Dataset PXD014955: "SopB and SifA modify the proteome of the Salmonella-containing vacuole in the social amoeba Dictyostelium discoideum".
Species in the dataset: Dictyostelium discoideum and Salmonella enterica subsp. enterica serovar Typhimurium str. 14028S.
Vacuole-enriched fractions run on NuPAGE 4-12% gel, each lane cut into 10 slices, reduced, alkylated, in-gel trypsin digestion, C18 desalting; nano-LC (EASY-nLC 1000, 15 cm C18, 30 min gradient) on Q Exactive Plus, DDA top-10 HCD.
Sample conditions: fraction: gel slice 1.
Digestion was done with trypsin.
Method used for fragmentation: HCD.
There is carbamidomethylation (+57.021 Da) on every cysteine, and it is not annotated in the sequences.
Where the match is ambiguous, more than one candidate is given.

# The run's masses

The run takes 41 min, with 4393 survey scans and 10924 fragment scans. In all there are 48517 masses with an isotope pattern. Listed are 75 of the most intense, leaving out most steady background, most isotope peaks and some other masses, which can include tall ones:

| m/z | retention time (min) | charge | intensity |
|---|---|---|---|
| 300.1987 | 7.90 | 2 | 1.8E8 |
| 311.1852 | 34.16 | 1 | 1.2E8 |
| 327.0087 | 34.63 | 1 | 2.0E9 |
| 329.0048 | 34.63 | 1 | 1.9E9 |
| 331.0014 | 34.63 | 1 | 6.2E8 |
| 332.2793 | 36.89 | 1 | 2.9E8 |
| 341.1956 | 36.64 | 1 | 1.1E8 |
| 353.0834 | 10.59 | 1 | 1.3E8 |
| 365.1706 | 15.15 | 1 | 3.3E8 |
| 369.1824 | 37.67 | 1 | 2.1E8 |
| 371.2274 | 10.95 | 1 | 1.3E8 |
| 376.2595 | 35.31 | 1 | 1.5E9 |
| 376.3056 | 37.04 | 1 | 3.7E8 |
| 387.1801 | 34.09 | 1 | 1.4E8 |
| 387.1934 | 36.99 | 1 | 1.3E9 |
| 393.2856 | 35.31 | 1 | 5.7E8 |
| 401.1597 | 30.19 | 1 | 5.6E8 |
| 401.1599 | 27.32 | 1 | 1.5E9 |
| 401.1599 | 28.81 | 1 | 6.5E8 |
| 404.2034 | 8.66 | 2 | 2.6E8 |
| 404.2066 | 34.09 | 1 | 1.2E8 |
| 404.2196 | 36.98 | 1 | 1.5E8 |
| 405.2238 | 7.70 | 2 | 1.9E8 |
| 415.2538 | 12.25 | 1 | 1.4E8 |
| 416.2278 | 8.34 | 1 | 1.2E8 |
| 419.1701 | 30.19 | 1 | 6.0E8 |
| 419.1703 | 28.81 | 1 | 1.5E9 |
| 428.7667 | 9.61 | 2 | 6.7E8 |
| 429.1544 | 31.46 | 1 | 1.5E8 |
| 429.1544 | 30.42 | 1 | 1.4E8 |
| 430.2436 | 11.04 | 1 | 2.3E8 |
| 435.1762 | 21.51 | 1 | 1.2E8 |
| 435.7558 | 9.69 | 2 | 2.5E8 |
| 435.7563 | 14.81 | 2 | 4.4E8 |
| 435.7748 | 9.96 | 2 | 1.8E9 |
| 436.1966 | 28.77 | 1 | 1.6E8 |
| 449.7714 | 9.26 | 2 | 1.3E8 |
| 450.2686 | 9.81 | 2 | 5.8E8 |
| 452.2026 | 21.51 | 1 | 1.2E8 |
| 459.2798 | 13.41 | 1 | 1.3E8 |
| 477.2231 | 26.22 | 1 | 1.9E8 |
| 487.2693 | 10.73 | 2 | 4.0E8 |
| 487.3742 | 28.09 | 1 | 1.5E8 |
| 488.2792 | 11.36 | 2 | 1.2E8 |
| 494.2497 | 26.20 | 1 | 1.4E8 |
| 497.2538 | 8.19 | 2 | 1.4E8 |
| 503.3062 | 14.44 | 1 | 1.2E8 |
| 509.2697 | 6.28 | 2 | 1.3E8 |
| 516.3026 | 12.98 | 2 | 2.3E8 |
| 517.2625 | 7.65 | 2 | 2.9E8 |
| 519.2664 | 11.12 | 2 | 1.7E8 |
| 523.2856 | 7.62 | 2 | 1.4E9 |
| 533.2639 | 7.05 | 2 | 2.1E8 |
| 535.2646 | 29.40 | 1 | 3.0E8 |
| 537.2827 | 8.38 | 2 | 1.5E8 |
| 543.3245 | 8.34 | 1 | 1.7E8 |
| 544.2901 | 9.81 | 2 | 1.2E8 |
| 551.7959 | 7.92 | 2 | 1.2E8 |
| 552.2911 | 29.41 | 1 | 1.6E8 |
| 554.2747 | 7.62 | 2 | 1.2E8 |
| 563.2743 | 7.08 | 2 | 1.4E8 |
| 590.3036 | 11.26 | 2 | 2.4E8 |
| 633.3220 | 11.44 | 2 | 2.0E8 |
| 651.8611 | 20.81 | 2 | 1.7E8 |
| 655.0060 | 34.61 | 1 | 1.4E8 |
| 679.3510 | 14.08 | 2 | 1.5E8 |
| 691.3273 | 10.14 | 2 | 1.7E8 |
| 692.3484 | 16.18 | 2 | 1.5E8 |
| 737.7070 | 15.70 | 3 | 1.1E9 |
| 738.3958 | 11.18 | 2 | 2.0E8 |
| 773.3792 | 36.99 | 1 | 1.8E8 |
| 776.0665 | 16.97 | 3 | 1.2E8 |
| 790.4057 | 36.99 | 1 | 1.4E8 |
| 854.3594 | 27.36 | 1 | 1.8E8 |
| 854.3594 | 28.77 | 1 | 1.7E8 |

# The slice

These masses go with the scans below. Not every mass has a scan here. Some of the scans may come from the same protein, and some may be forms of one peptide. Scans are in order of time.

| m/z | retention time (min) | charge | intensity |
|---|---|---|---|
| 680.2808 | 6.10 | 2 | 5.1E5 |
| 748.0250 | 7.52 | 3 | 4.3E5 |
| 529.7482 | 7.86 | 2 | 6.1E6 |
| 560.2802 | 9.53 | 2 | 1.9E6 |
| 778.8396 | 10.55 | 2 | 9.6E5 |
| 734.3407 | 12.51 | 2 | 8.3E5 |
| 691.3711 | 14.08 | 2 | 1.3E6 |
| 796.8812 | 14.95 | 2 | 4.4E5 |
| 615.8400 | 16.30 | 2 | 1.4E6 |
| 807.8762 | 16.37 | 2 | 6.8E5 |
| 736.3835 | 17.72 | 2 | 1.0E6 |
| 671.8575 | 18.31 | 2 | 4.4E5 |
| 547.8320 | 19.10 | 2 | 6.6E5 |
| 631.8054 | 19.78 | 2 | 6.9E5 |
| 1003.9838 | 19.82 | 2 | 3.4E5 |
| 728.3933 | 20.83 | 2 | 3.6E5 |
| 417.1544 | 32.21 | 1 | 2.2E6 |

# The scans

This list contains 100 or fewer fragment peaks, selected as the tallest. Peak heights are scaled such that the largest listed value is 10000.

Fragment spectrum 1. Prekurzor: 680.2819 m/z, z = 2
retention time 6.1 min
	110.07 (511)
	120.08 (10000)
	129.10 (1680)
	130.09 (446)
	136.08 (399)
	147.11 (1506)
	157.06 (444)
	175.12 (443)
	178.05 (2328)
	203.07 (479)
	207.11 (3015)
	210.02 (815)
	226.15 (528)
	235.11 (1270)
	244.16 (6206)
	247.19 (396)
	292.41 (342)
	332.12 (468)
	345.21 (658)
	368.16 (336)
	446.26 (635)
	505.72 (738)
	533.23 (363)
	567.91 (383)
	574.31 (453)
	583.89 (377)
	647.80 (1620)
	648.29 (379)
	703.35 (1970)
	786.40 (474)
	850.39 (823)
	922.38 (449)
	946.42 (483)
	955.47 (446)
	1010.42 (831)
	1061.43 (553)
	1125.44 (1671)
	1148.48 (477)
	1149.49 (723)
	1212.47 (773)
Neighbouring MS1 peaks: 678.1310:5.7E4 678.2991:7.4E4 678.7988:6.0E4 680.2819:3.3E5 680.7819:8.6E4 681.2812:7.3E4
Best hit: FSDCM(ox)EQTTPK (confidence 99%)
What each peak is:
y1	147.11
y2	244.16
y3	345.21
y4	446.26
y5	574.31
y6	703.35
y7	850.39
y8	1010.42
y8(2+)	505.72
y9	1125.44
y10	1212.47
b2	235.11
y1-H2O	129.10
y1-NH3	130.09
y2-H2O	226.15
y7-CH4SO	786.40
y8-CH4SO	946.42
y10-CH4SO	1148.48
b3-H2O	332.12
a2	207.11
internal-SD	203.07
F immonium	120.08

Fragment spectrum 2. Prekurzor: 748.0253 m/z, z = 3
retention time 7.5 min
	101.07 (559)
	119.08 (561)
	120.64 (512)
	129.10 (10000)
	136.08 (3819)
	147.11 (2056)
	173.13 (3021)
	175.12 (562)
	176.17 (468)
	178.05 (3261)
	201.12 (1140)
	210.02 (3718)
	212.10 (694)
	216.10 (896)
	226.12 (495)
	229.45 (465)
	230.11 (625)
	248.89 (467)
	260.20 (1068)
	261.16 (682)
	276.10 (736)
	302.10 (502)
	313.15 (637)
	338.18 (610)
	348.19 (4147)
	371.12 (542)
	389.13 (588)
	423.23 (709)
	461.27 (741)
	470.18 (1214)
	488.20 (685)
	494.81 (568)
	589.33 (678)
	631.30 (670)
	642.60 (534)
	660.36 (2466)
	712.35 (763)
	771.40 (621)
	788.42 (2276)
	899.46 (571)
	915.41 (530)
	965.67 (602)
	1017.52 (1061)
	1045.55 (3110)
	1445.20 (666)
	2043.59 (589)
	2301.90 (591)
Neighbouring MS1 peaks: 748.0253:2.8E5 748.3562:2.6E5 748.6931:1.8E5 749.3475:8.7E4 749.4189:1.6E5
Best hit: TVKPNTNCYM(ox)TQQAQISNK (confidence 99%)
What each peak is:
y1	147.11
y2	261.16
y3	348.19
y4	461.27
y5	589.33
y6	660.36
y7	788.42
y9	1017.52
b2	201.12
y1-H2O	129.10
y7-NH3	771.40
y8-NH3	899.46
a2	173.13
internal-PNT	313.15
Q immonium	101.07
Y immonium	136.08

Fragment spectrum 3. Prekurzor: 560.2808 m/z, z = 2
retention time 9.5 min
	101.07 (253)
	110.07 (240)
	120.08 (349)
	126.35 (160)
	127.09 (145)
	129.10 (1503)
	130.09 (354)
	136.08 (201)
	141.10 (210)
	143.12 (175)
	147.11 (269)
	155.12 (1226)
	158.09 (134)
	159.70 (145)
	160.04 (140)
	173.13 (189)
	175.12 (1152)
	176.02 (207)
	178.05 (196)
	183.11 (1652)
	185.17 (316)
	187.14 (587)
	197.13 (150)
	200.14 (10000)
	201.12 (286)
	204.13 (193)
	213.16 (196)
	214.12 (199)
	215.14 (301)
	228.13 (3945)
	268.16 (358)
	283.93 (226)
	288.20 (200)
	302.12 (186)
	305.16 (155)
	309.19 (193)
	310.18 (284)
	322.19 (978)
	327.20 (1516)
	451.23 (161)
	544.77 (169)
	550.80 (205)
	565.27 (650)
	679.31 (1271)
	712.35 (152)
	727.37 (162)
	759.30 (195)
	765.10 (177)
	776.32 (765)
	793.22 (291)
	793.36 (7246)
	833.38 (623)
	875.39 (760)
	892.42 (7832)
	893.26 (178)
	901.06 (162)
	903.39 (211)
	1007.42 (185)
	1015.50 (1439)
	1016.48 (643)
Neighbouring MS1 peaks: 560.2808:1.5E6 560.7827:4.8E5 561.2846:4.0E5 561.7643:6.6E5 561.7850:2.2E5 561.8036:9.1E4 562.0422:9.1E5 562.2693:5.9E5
Best hit: NLVNNNEFR (confidence 99%)
What each peak is:
y1	175.12
y2	322.19
y3	451.23
y4	565.27
y5	679.31
y6	793.36
y7	892.42
b2	228.13
b3	327.20
y1-NH3	158.09
y6-NH3	776.32
y7-NH3	875.39
b3-H2O	309.19
b3-NH3	310.18
a2	200.14
internal-LV-CO	185.17
internal-LV	213.16
internal-VN	214.12
F immonium	120.08

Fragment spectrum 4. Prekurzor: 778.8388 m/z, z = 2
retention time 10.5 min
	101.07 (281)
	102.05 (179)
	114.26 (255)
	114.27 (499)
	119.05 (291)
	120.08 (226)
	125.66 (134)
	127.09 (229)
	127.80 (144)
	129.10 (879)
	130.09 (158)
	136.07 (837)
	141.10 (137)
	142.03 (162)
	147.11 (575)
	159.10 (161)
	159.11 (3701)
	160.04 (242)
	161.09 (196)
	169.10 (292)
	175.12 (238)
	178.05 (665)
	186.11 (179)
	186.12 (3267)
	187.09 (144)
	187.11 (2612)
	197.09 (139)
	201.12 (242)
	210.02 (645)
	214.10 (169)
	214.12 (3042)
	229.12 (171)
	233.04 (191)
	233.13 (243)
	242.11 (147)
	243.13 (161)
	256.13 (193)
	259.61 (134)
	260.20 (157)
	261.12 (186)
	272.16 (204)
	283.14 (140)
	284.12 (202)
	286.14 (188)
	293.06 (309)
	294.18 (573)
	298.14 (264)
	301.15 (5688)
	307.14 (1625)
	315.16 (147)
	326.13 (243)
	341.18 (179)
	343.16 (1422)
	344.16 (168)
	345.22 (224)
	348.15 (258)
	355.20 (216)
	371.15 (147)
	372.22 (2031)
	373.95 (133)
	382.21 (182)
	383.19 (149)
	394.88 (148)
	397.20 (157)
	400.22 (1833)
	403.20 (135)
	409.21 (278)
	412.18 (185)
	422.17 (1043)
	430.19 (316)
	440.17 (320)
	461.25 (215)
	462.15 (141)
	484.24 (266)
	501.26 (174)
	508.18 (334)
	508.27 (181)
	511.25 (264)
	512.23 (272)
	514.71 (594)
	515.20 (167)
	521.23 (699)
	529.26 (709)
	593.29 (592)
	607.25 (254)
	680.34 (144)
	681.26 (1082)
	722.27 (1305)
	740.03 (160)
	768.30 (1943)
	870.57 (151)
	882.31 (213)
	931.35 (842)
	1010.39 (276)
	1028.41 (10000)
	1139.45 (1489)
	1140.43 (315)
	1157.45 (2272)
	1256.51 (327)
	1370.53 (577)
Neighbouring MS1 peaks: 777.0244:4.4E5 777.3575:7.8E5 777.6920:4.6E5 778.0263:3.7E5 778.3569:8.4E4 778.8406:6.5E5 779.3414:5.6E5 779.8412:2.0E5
Best hit: SVNVEPYSCVDCK (confidence 99%)
What each peak is:
y1	147.11
y2	307.14
y3	422.17
y4	521.23
y5	681.26
y6	768.30
y7	931.35
y8	1028.41
y8(2+)	514.71
y9	1157.45
y10	1256.51
b2	187.11
b3	301.15
b4	400.22
b5	529.26
y1-H2O	129.10
y1-NH3	130.09
y8-H2O	1010.39
y9-H2O	1139.45
y9-NH3	1140.43
b2-H2O	169.10
b3-H2O	283.14
b3-NH3	284.12
b4-H2O	382.21
b4-NH3	383.19
b5-H2O	511.25
b5-NH3	512.23
a2	159.11
a4	372.22
a5	501.26
internal-VN-CO	186.12
internal-VE-CO	201.12
internal-VN	214.12
internal-VE	229.12
internal-PY-CO	233.13
internal-PY	261.12
internal-NVE	343.16
internal-PYS	348.15
internal-PYSC	508.18
internal-PYSCV	607.25
internal-PYSCVD	722.27
E immonium	102.05
Y immonium	136.07

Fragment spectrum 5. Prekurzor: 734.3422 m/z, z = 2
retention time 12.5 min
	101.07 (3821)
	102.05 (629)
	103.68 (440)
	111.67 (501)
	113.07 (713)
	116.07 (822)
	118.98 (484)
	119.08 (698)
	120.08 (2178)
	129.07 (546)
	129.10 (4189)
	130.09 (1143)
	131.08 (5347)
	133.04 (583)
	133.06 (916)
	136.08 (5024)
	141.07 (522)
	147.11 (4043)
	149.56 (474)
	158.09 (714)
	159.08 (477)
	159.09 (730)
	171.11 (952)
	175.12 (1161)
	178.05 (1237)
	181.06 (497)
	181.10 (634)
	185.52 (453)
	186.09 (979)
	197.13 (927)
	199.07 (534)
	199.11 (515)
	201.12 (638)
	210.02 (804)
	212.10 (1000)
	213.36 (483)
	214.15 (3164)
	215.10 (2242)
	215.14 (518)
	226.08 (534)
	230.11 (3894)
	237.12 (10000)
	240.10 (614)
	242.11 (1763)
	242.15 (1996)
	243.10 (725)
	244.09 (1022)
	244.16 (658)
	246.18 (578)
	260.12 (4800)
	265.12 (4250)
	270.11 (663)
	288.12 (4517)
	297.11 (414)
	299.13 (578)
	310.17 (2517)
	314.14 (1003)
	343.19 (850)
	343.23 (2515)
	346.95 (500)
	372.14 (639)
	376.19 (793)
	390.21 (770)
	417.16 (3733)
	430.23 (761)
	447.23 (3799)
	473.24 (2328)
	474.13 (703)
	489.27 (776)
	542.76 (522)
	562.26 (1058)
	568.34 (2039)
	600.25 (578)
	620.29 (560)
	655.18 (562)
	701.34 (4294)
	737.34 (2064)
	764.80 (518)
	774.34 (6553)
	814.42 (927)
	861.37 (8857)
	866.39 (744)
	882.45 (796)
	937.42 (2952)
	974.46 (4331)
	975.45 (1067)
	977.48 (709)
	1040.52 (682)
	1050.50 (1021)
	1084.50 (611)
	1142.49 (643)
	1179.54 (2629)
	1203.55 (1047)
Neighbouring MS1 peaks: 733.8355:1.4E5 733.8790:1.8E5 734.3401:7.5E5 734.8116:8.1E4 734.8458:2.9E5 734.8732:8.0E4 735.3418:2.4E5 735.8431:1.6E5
Best hit: TYTQLSPDDGGWK (confidence 98%)
What each peak is:
y1	147.11
y3	390.21
y4	447.23
y5	562.26
y7	774.34
y8	861.37
y9	974.46
y11	1203.55
b2	265.12
y1-H2O	129.10
y1-NH3	130.09
y10-H2O	1084.50
y10-H2O(2+)	542.76
a2	237.12
internal-TQL	343.19
internal-TQLS	430.23
Q immonium	101.07
Y immonium	136.08
W immonium	159.09

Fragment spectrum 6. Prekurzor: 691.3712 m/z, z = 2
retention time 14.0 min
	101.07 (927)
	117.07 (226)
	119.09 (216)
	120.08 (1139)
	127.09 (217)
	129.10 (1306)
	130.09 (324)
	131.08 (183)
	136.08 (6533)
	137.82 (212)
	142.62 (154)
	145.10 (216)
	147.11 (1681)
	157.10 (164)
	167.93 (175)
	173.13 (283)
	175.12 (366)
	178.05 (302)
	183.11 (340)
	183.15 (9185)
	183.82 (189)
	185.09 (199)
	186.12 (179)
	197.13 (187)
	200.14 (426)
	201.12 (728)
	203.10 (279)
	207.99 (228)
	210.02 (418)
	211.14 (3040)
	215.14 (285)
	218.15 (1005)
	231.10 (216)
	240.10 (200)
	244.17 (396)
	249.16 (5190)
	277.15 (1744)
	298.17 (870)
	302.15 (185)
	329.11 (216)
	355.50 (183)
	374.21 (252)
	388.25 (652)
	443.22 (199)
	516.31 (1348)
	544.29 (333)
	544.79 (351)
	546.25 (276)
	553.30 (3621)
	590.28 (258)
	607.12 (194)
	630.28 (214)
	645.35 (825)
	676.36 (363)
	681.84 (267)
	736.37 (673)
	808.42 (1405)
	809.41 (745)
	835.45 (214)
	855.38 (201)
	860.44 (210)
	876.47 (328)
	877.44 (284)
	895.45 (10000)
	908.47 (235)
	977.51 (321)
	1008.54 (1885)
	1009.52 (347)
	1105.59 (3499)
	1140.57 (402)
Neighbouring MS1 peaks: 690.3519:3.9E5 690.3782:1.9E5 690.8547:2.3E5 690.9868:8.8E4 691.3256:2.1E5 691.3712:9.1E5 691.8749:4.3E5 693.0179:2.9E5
Best hit: LYPISYEQGLAK (confidence 99%)
What each peak is:
y1	147.11
y2	218.15
y4	388.25
y5	516.31
y6	645.35
y7	808.42
y8	895.45
y9	1008.54
y10	1105.59
y10(2+)	553.30
b2	277.15
b3	374.21
y1-H2O	129.10
y1-NH3	130.09
y2-H2O	200.14
y2-NH3	201.12
y8-H2O	877.44
y10-H2O(2+)	544.29
y10-NH3(2+)	544.79
a2	249.16
internal-PI-CO	183.15
internal-PI	211.14
internal-PIS	298.17
internal-PISYE	590.28
Q immonium	101.07
Y immonium	136.08

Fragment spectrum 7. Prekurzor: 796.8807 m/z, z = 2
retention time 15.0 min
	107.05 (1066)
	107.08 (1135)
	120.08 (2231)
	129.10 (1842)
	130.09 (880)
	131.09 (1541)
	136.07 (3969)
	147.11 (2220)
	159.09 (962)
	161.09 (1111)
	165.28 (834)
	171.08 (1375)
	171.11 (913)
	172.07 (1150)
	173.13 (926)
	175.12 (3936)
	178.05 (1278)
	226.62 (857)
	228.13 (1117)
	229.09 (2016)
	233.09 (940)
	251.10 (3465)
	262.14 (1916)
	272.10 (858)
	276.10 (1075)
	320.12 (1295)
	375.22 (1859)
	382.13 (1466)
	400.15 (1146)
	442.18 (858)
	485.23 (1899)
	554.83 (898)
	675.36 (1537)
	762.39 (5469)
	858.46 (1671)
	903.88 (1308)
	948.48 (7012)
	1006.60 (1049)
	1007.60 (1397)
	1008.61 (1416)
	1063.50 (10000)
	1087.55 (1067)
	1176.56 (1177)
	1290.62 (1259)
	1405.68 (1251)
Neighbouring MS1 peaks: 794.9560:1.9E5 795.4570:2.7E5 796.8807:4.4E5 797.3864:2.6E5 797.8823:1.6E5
Best hit: STNGGIDWSSNVLDK (confidence 99%)
What each peak is:
y1	147.11
y2	262.14
y3	375.22
y6	675.36
y7	762.39
y8	948.48
y9	1063.50
y10	1176.56
y12	1290.62
y1-H2O	129.10
y1-NH3	130.09
b2-H2O	171.08
b5-NH3	400.15
a2	161.09
internal-GI	171.11
internal-NG	172.07
internal-GGI	228.13
internal-NGG	229.09
W immonium	159.09

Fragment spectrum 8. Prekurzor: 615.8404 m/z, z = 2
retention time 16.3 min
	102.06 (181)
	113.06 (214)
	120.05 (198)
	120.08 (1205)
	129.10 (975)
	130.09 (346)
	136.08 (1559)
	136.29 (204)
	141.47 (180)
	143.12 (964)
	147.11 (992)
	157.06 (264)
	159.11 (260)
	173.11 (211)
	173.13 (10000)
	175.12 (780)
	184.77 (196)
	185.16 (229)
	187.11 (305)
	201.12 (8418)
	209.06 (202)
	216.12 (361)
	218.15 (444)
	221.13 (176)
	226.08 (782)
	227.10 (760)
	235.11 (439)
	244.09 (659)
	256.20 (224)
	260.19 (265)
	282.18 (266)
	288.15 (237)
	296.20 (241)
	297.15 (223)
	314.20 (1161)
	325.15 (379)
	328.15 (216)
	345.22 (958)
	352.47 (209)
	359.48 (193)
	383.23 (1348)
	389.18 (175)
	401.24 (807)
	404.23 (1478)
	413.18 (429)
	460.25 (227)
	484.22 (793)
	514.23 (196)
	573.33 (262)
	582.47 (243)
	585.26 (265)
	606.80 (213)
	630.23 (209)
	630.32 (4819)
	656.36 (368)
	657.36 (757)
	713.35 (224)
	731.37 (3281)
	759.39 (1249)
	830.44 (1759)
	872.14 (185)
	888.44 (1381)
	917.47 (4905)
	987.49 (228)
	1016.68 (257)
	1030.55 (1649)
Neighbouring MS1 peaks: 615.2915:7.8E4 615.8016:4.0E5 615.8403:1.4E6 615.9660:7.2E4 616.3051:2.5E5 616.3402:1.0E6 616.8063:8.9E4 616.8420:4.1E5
Best hit: SLLSVTPEWAK (confidence 99%)
What each peak is:
y1	147.11
y2	218.15
y3	404.23
y5	630.32
y6	731.37
y7	830.44
y8	917.47
y9	1030.55
b2	201.12
b4	401.24
y1-H2O	129.10
y1-NH3	130.09
y6-H2O	713.35
b3-H2O	296.20
b4-H2O	383.23
a2	173.13
internal-SV-CO	159.11
internal-SV	187.11
internal-PE	227.10
internal-SVT	288.15
internal-TPE	328.15
internal-PEW	413.18
internal-PEWA	484.22
E immonium	102.06

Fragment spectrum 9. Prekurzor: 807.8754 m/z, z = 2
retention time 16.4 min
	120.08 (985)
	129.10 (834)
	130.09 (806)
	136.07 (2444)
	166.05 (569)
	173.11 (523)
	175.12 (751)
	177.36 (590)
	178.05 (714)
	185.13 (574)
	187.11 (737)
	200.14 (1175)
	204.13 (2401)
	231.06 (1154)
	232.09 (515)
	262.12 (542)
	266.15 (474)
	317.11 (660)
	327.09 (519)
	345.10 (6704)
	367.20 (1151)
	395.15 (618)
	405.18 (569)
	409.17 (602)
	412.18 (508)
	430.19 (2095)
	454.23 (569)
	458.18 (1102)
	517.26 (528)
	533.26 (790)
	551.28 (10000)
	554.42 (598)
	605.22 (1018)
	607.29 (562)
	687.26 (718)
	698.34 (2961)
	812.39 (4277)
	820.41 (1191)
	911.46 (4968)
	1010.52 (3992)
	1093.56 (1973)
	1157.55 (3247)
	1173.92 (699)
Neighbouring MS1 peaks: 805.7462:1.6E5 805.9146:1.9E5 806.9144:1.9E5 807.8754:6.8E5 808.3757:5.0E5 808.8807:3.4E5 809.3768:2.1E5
Best hit: DDNIM(ox)VVNFPSYGK (confidence 99%)
What each peak is:
y2	204.13
y3	367.20
y4	454.23
y5	551.28
y6	698.34
y7	812.39
y8	911.46
y9	1010.52
y10	1157.55
b2	231.06
b3	345.10
b4	458.18
b5	605.22
y1-H2O	129.10
y1-NH3	130.09
y2-NH3	187.11
y5-H2O	533.26
y10-CH4SO	1093.56
b3-H2O	327.09
b6-NH3	687.26
a3	317.11
a4	430.19
internal-NF	262.12
internal-PSYG	405.18
F immonium	120.08
Y immonium	136.07

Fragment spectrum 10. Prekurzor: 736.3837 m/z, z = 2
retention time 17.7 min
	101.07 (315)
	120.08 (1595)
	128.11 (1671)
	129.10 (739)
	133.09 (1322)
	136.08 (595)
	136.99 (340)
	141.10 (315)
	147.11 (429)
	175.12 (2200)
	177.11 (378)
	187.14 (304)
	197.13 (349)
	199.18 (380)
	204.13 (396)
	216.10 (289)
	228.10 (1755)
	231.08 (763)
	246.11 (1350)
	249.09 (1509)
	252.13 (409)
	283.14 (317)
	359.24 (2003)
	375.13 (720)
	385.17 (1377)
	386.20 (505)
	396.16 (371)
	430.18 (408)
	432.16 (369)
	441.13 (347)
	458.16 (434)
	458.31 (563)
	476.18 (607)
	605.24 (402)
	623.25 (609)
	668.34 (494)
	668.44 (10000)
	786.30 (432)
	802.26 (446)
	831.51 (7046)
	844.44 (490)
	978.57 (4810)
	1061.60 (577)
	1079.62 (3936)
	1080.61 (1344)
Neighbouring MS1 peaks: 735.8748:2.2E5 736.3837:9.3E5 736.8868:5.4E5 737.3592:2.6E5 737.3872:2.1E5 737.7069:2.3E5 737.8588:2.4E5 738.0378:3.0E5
Best hit: SGTM(ox)TFYPLVALR (confidence 99%)
What each peak is:
y1	175.12
y3	359.24
y4	458.31
y6	668.44
y7	831.51
y8	978.57
y9	1079.62
b3	246.11
y9-H2O	1061.60
b3-H2O	228.10
b4-H2O	375.13
b5-H2O	476.18
b6-H2O	623.25
b7-H2O	786.30
internal-TM(ox)-H2O	231.08
internal-TM(ox)	249.09
internal-M(ox)TF	396.16
F immonium	120.08
Y immonium	136.08

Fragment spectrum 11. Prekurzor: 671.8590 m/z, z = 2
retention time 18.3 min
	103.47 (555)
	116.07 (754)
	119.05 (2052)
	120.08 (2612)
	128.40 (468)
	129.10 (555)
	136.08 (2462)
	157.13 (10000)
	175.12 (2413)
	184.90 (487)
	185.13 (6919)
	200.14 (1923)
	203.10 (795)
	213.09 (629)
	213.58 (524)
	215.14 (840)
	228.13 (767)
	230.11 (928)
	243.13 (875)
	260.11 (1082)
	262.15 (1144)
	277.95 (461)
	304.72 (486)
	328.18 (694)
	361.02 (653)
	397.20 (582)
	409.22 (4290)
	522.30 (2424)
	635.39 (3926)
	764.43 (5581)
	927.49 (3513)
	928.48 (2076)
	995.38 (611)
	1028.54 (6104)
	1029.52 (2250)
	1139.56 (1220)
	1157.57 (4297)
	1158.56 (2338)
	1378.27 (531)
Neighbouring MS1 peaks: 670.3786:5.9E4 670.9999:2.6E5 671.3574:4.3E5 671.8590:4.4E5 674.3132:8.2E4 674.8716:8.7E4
Best hit: ALETYELIFSR isolated at M+1 (confidence 99%)
What each peak is:
y1	175.12
y2	262.15
y3	409.22
y4	522.30
y5	635.39
y6	764.43
y7	927.49
y8	1028.54
y9	1157.57
b2	185.13
y9-H2O	1139.56
b4-H2O	397.20
a2	157.13
internal-LE-CO	215.14
internal-LE	243.13
F immonium	120.08
Y immonium	136.08

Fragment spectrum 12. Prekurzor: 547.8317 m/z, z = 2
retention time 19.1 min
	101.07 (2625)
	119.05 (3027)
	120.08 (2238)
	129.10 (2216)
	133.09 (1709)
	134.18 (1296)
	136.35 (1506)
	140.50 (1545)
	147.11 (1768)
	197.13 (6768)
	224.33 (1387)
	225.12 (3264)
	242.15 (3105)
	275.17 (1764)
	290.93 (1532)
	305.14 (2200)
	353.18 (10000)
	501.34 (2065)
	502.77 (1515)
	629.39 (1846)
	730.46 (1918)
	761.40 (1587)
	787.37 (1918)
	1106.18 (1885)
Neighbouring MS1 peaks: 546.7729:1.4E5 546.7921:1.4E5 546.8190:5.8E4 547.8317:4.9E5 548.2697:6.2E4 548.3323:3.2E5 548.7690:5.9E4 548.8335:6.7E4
Best hit: (pyro)-QIQLQLLQK (confidence 99%)
What each peak is:
y1	147.11
y2	275.17
y4	501.34
y5	629.39
b2	225.12
b3	353.18
y1-H2O	129.10
a2	197.13
internal-IQ	242.15
Q immonium	101.07

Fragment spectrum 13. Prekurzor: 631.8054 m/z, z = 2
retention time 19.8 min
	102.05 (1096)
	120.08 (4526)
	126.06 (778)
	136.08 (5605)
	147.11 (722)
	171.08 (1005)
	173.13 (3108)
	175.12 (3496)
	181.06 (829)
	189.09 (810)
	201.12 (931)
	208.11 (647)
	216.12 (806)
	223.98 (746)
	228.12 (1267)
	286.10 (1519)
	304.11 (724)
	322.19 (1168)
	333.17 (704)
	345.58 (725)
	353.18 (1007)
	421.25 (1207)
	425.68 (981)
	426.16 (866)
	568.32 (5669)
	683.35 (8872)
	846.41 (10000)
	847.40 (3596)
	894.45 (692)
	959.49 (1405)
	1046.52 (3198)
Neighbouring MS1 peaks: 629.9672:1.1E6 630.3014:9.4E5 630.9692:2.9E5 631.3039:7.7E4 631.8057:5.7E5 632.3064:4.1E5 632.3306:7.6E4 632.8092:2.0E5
Best hit: ESSLYDFVFR (confidence 99%)
What each peak is:
y1	175.12
y2	322.19
y3	421.25
y4	568.32
y5	683.35
y6	846.41
y7	959.49
y8	1046.52
b3	304.11
b3-H2O	286.10
a1	102.05
a2	189.09
internal-SL-CO	173.13
internal-SL	201.12
internal-YDF	426.16
F immonium	120.08
Y immonium	136.08

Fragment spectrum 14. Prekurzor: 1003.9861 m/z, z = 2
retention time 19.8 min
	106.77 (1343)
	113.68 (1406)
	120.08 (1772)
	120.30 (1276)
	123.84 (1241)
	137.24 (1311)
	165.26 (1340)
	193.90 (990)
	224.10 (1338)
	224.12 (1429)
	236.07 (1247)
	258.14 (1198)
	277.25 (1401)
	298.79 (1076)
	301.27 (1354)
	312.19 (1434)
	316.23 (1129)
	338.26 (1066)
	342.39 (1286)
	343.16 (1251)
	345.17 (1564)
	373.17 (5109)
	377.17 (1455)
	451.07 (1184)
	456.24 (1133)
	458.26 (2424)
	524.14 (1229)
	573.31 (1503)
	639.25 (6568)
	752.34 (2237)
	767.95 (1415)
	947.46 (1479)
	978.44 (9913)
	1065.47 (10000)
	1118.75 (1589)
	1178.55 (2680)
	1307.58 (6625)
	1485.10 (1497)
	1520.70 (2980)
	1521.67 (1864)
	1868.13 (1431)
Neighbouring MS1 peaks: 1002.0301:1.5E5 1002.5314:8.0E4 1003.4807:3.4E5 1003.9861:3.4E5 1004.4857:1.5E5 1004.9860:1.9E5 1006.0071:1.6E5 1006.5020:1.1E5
Best hit: IDSGIGGVEISPELFDDDK isolated at M+1 (confidence 99%)
What each peak is:
y3	377.17
y5	639.25
y6	752.34
y8	978.44
y9	1065.47
y10	1178.55
y11	1307.58
y14	1520.70
b4	373.17
a4	345.17
internal-SGI	258.14
internal-GGVE	343.16
F immonium	120.08

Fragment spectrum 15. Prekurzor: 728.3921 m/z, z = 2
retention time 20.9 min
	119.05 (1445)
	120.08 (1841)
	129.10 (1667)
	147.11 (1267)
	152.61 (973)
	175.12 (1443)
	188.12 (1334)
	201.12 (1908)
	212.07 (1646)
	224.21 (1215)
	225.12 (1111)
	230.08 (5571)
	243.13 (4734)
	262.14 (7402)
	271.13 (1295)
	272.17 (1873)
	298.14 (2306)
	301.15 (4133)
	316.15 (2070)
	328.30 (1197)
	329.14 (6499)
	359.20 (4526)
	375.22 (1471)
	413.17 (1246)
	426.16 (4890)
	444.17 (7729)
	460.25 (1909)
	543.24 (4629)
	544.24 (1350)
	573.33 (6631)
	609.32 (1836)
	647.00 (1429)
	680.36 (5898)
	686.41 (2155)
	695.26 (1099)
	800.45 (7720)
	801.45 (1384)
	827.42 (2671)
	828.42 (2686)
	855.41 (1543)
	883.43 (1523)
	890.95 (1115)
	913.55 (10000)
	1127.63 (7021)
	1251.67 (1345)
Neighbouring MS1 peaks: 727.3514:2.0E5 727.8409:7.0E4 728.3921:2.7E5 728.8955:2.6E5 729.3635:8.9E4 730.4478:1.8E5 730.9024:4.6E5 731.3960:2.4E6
Best hit: (fo)-SNVDVINIITSPR (confidence 85%); or other (confidence 15%)
What each peak is:
y1	175.12
y2	272.17
y3	359.20
y4	460.25
y5	573.33
y6	686.41
y7	800.45
y8	913.55
y10	1127.63
b2	230.08
b3	329.14
b4	444.17
b5	543.24
b8	883.43
b2-H2O	212.07
b4-H2O	426.16
a3	301.15

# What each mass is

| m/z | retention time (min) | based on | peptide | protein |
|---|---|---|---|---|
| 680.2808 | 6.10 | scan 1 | FSDCM(ox)EQTTPK | utp18 |
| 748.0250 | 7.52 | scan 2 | TVKPNTNCYM(ox)TQQAQISNK | sort1 |
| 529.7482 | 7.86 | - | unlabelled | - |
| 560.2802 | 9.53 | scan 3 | NLVNNNEFR | utp18 |
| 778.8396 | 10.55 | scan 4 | SVNVEPYSCVDCK | phg1c |
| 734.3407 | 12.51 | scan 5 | TYTQLSPDDGGWK | phg1c |
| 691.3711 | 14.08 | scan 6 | LYPISYEQGLAK | rac1A |
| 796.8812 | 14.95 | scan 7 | STNGGIDWSSNVLDK | sort1 |
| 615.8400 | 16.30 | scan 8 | SLLSVTPEWAK | utp18 |
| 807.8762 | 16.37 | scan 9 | DDNIM(ox)VVNFPSYGK | sort1 |
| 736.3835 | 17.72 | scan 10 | SGTM(ox)TFYPLVALR | ABC3 transporter permease C-terminal domain-containing protein (Q8ST07) |
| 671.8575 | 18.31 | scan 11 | ALETYELIFSR isolated at M+1 | Uncharacterized protein (Q54C68) |
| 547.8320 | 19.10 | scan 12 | (pyro)-QIQLQLLQK | Uncharacterized protein (Q54C68) |
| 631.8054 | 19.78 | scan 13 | ESSLYDFVFR | Uncharacterized protein (Q54C68) |
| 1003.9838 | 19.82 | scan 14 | IDSGIGGVEISPELFDDDK isolated at M+1 | phg1c |
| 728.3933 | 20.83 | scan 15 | (fo)-SNVDVINIITSPR | sort1 |
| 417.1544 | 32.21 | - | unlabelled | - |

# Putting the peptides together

- Scans 1, 3 and 8: 3 peptides of WD40 repeat-containing protein (utp18, Q55BA1). These scans cover residues 135-145, 165-173 and 389-399 of its 520 residues.
- Scans 2, 7, 9 and 15: 4 peptides of PDZ domain-containing protein (sort1, Q54GL5). These scans cover residues 62-76, 91-104, 502-514 and 568-586 of its 771 residues.
- Scans 4, 5 and 14: 3 peptides of Putative phagocytic receptor 1c (phg1c, Q7YTA6). These scans cover residues 227-258 and 331-343 of its 655 residues.
- Scans 11, 12 and 13: 3 peptides of Uncharacterized protein (DDB_G0293128, Q54C68). These scans cover residues 80-90, 1496-1505 and 2174-2182 of its 2225 residues.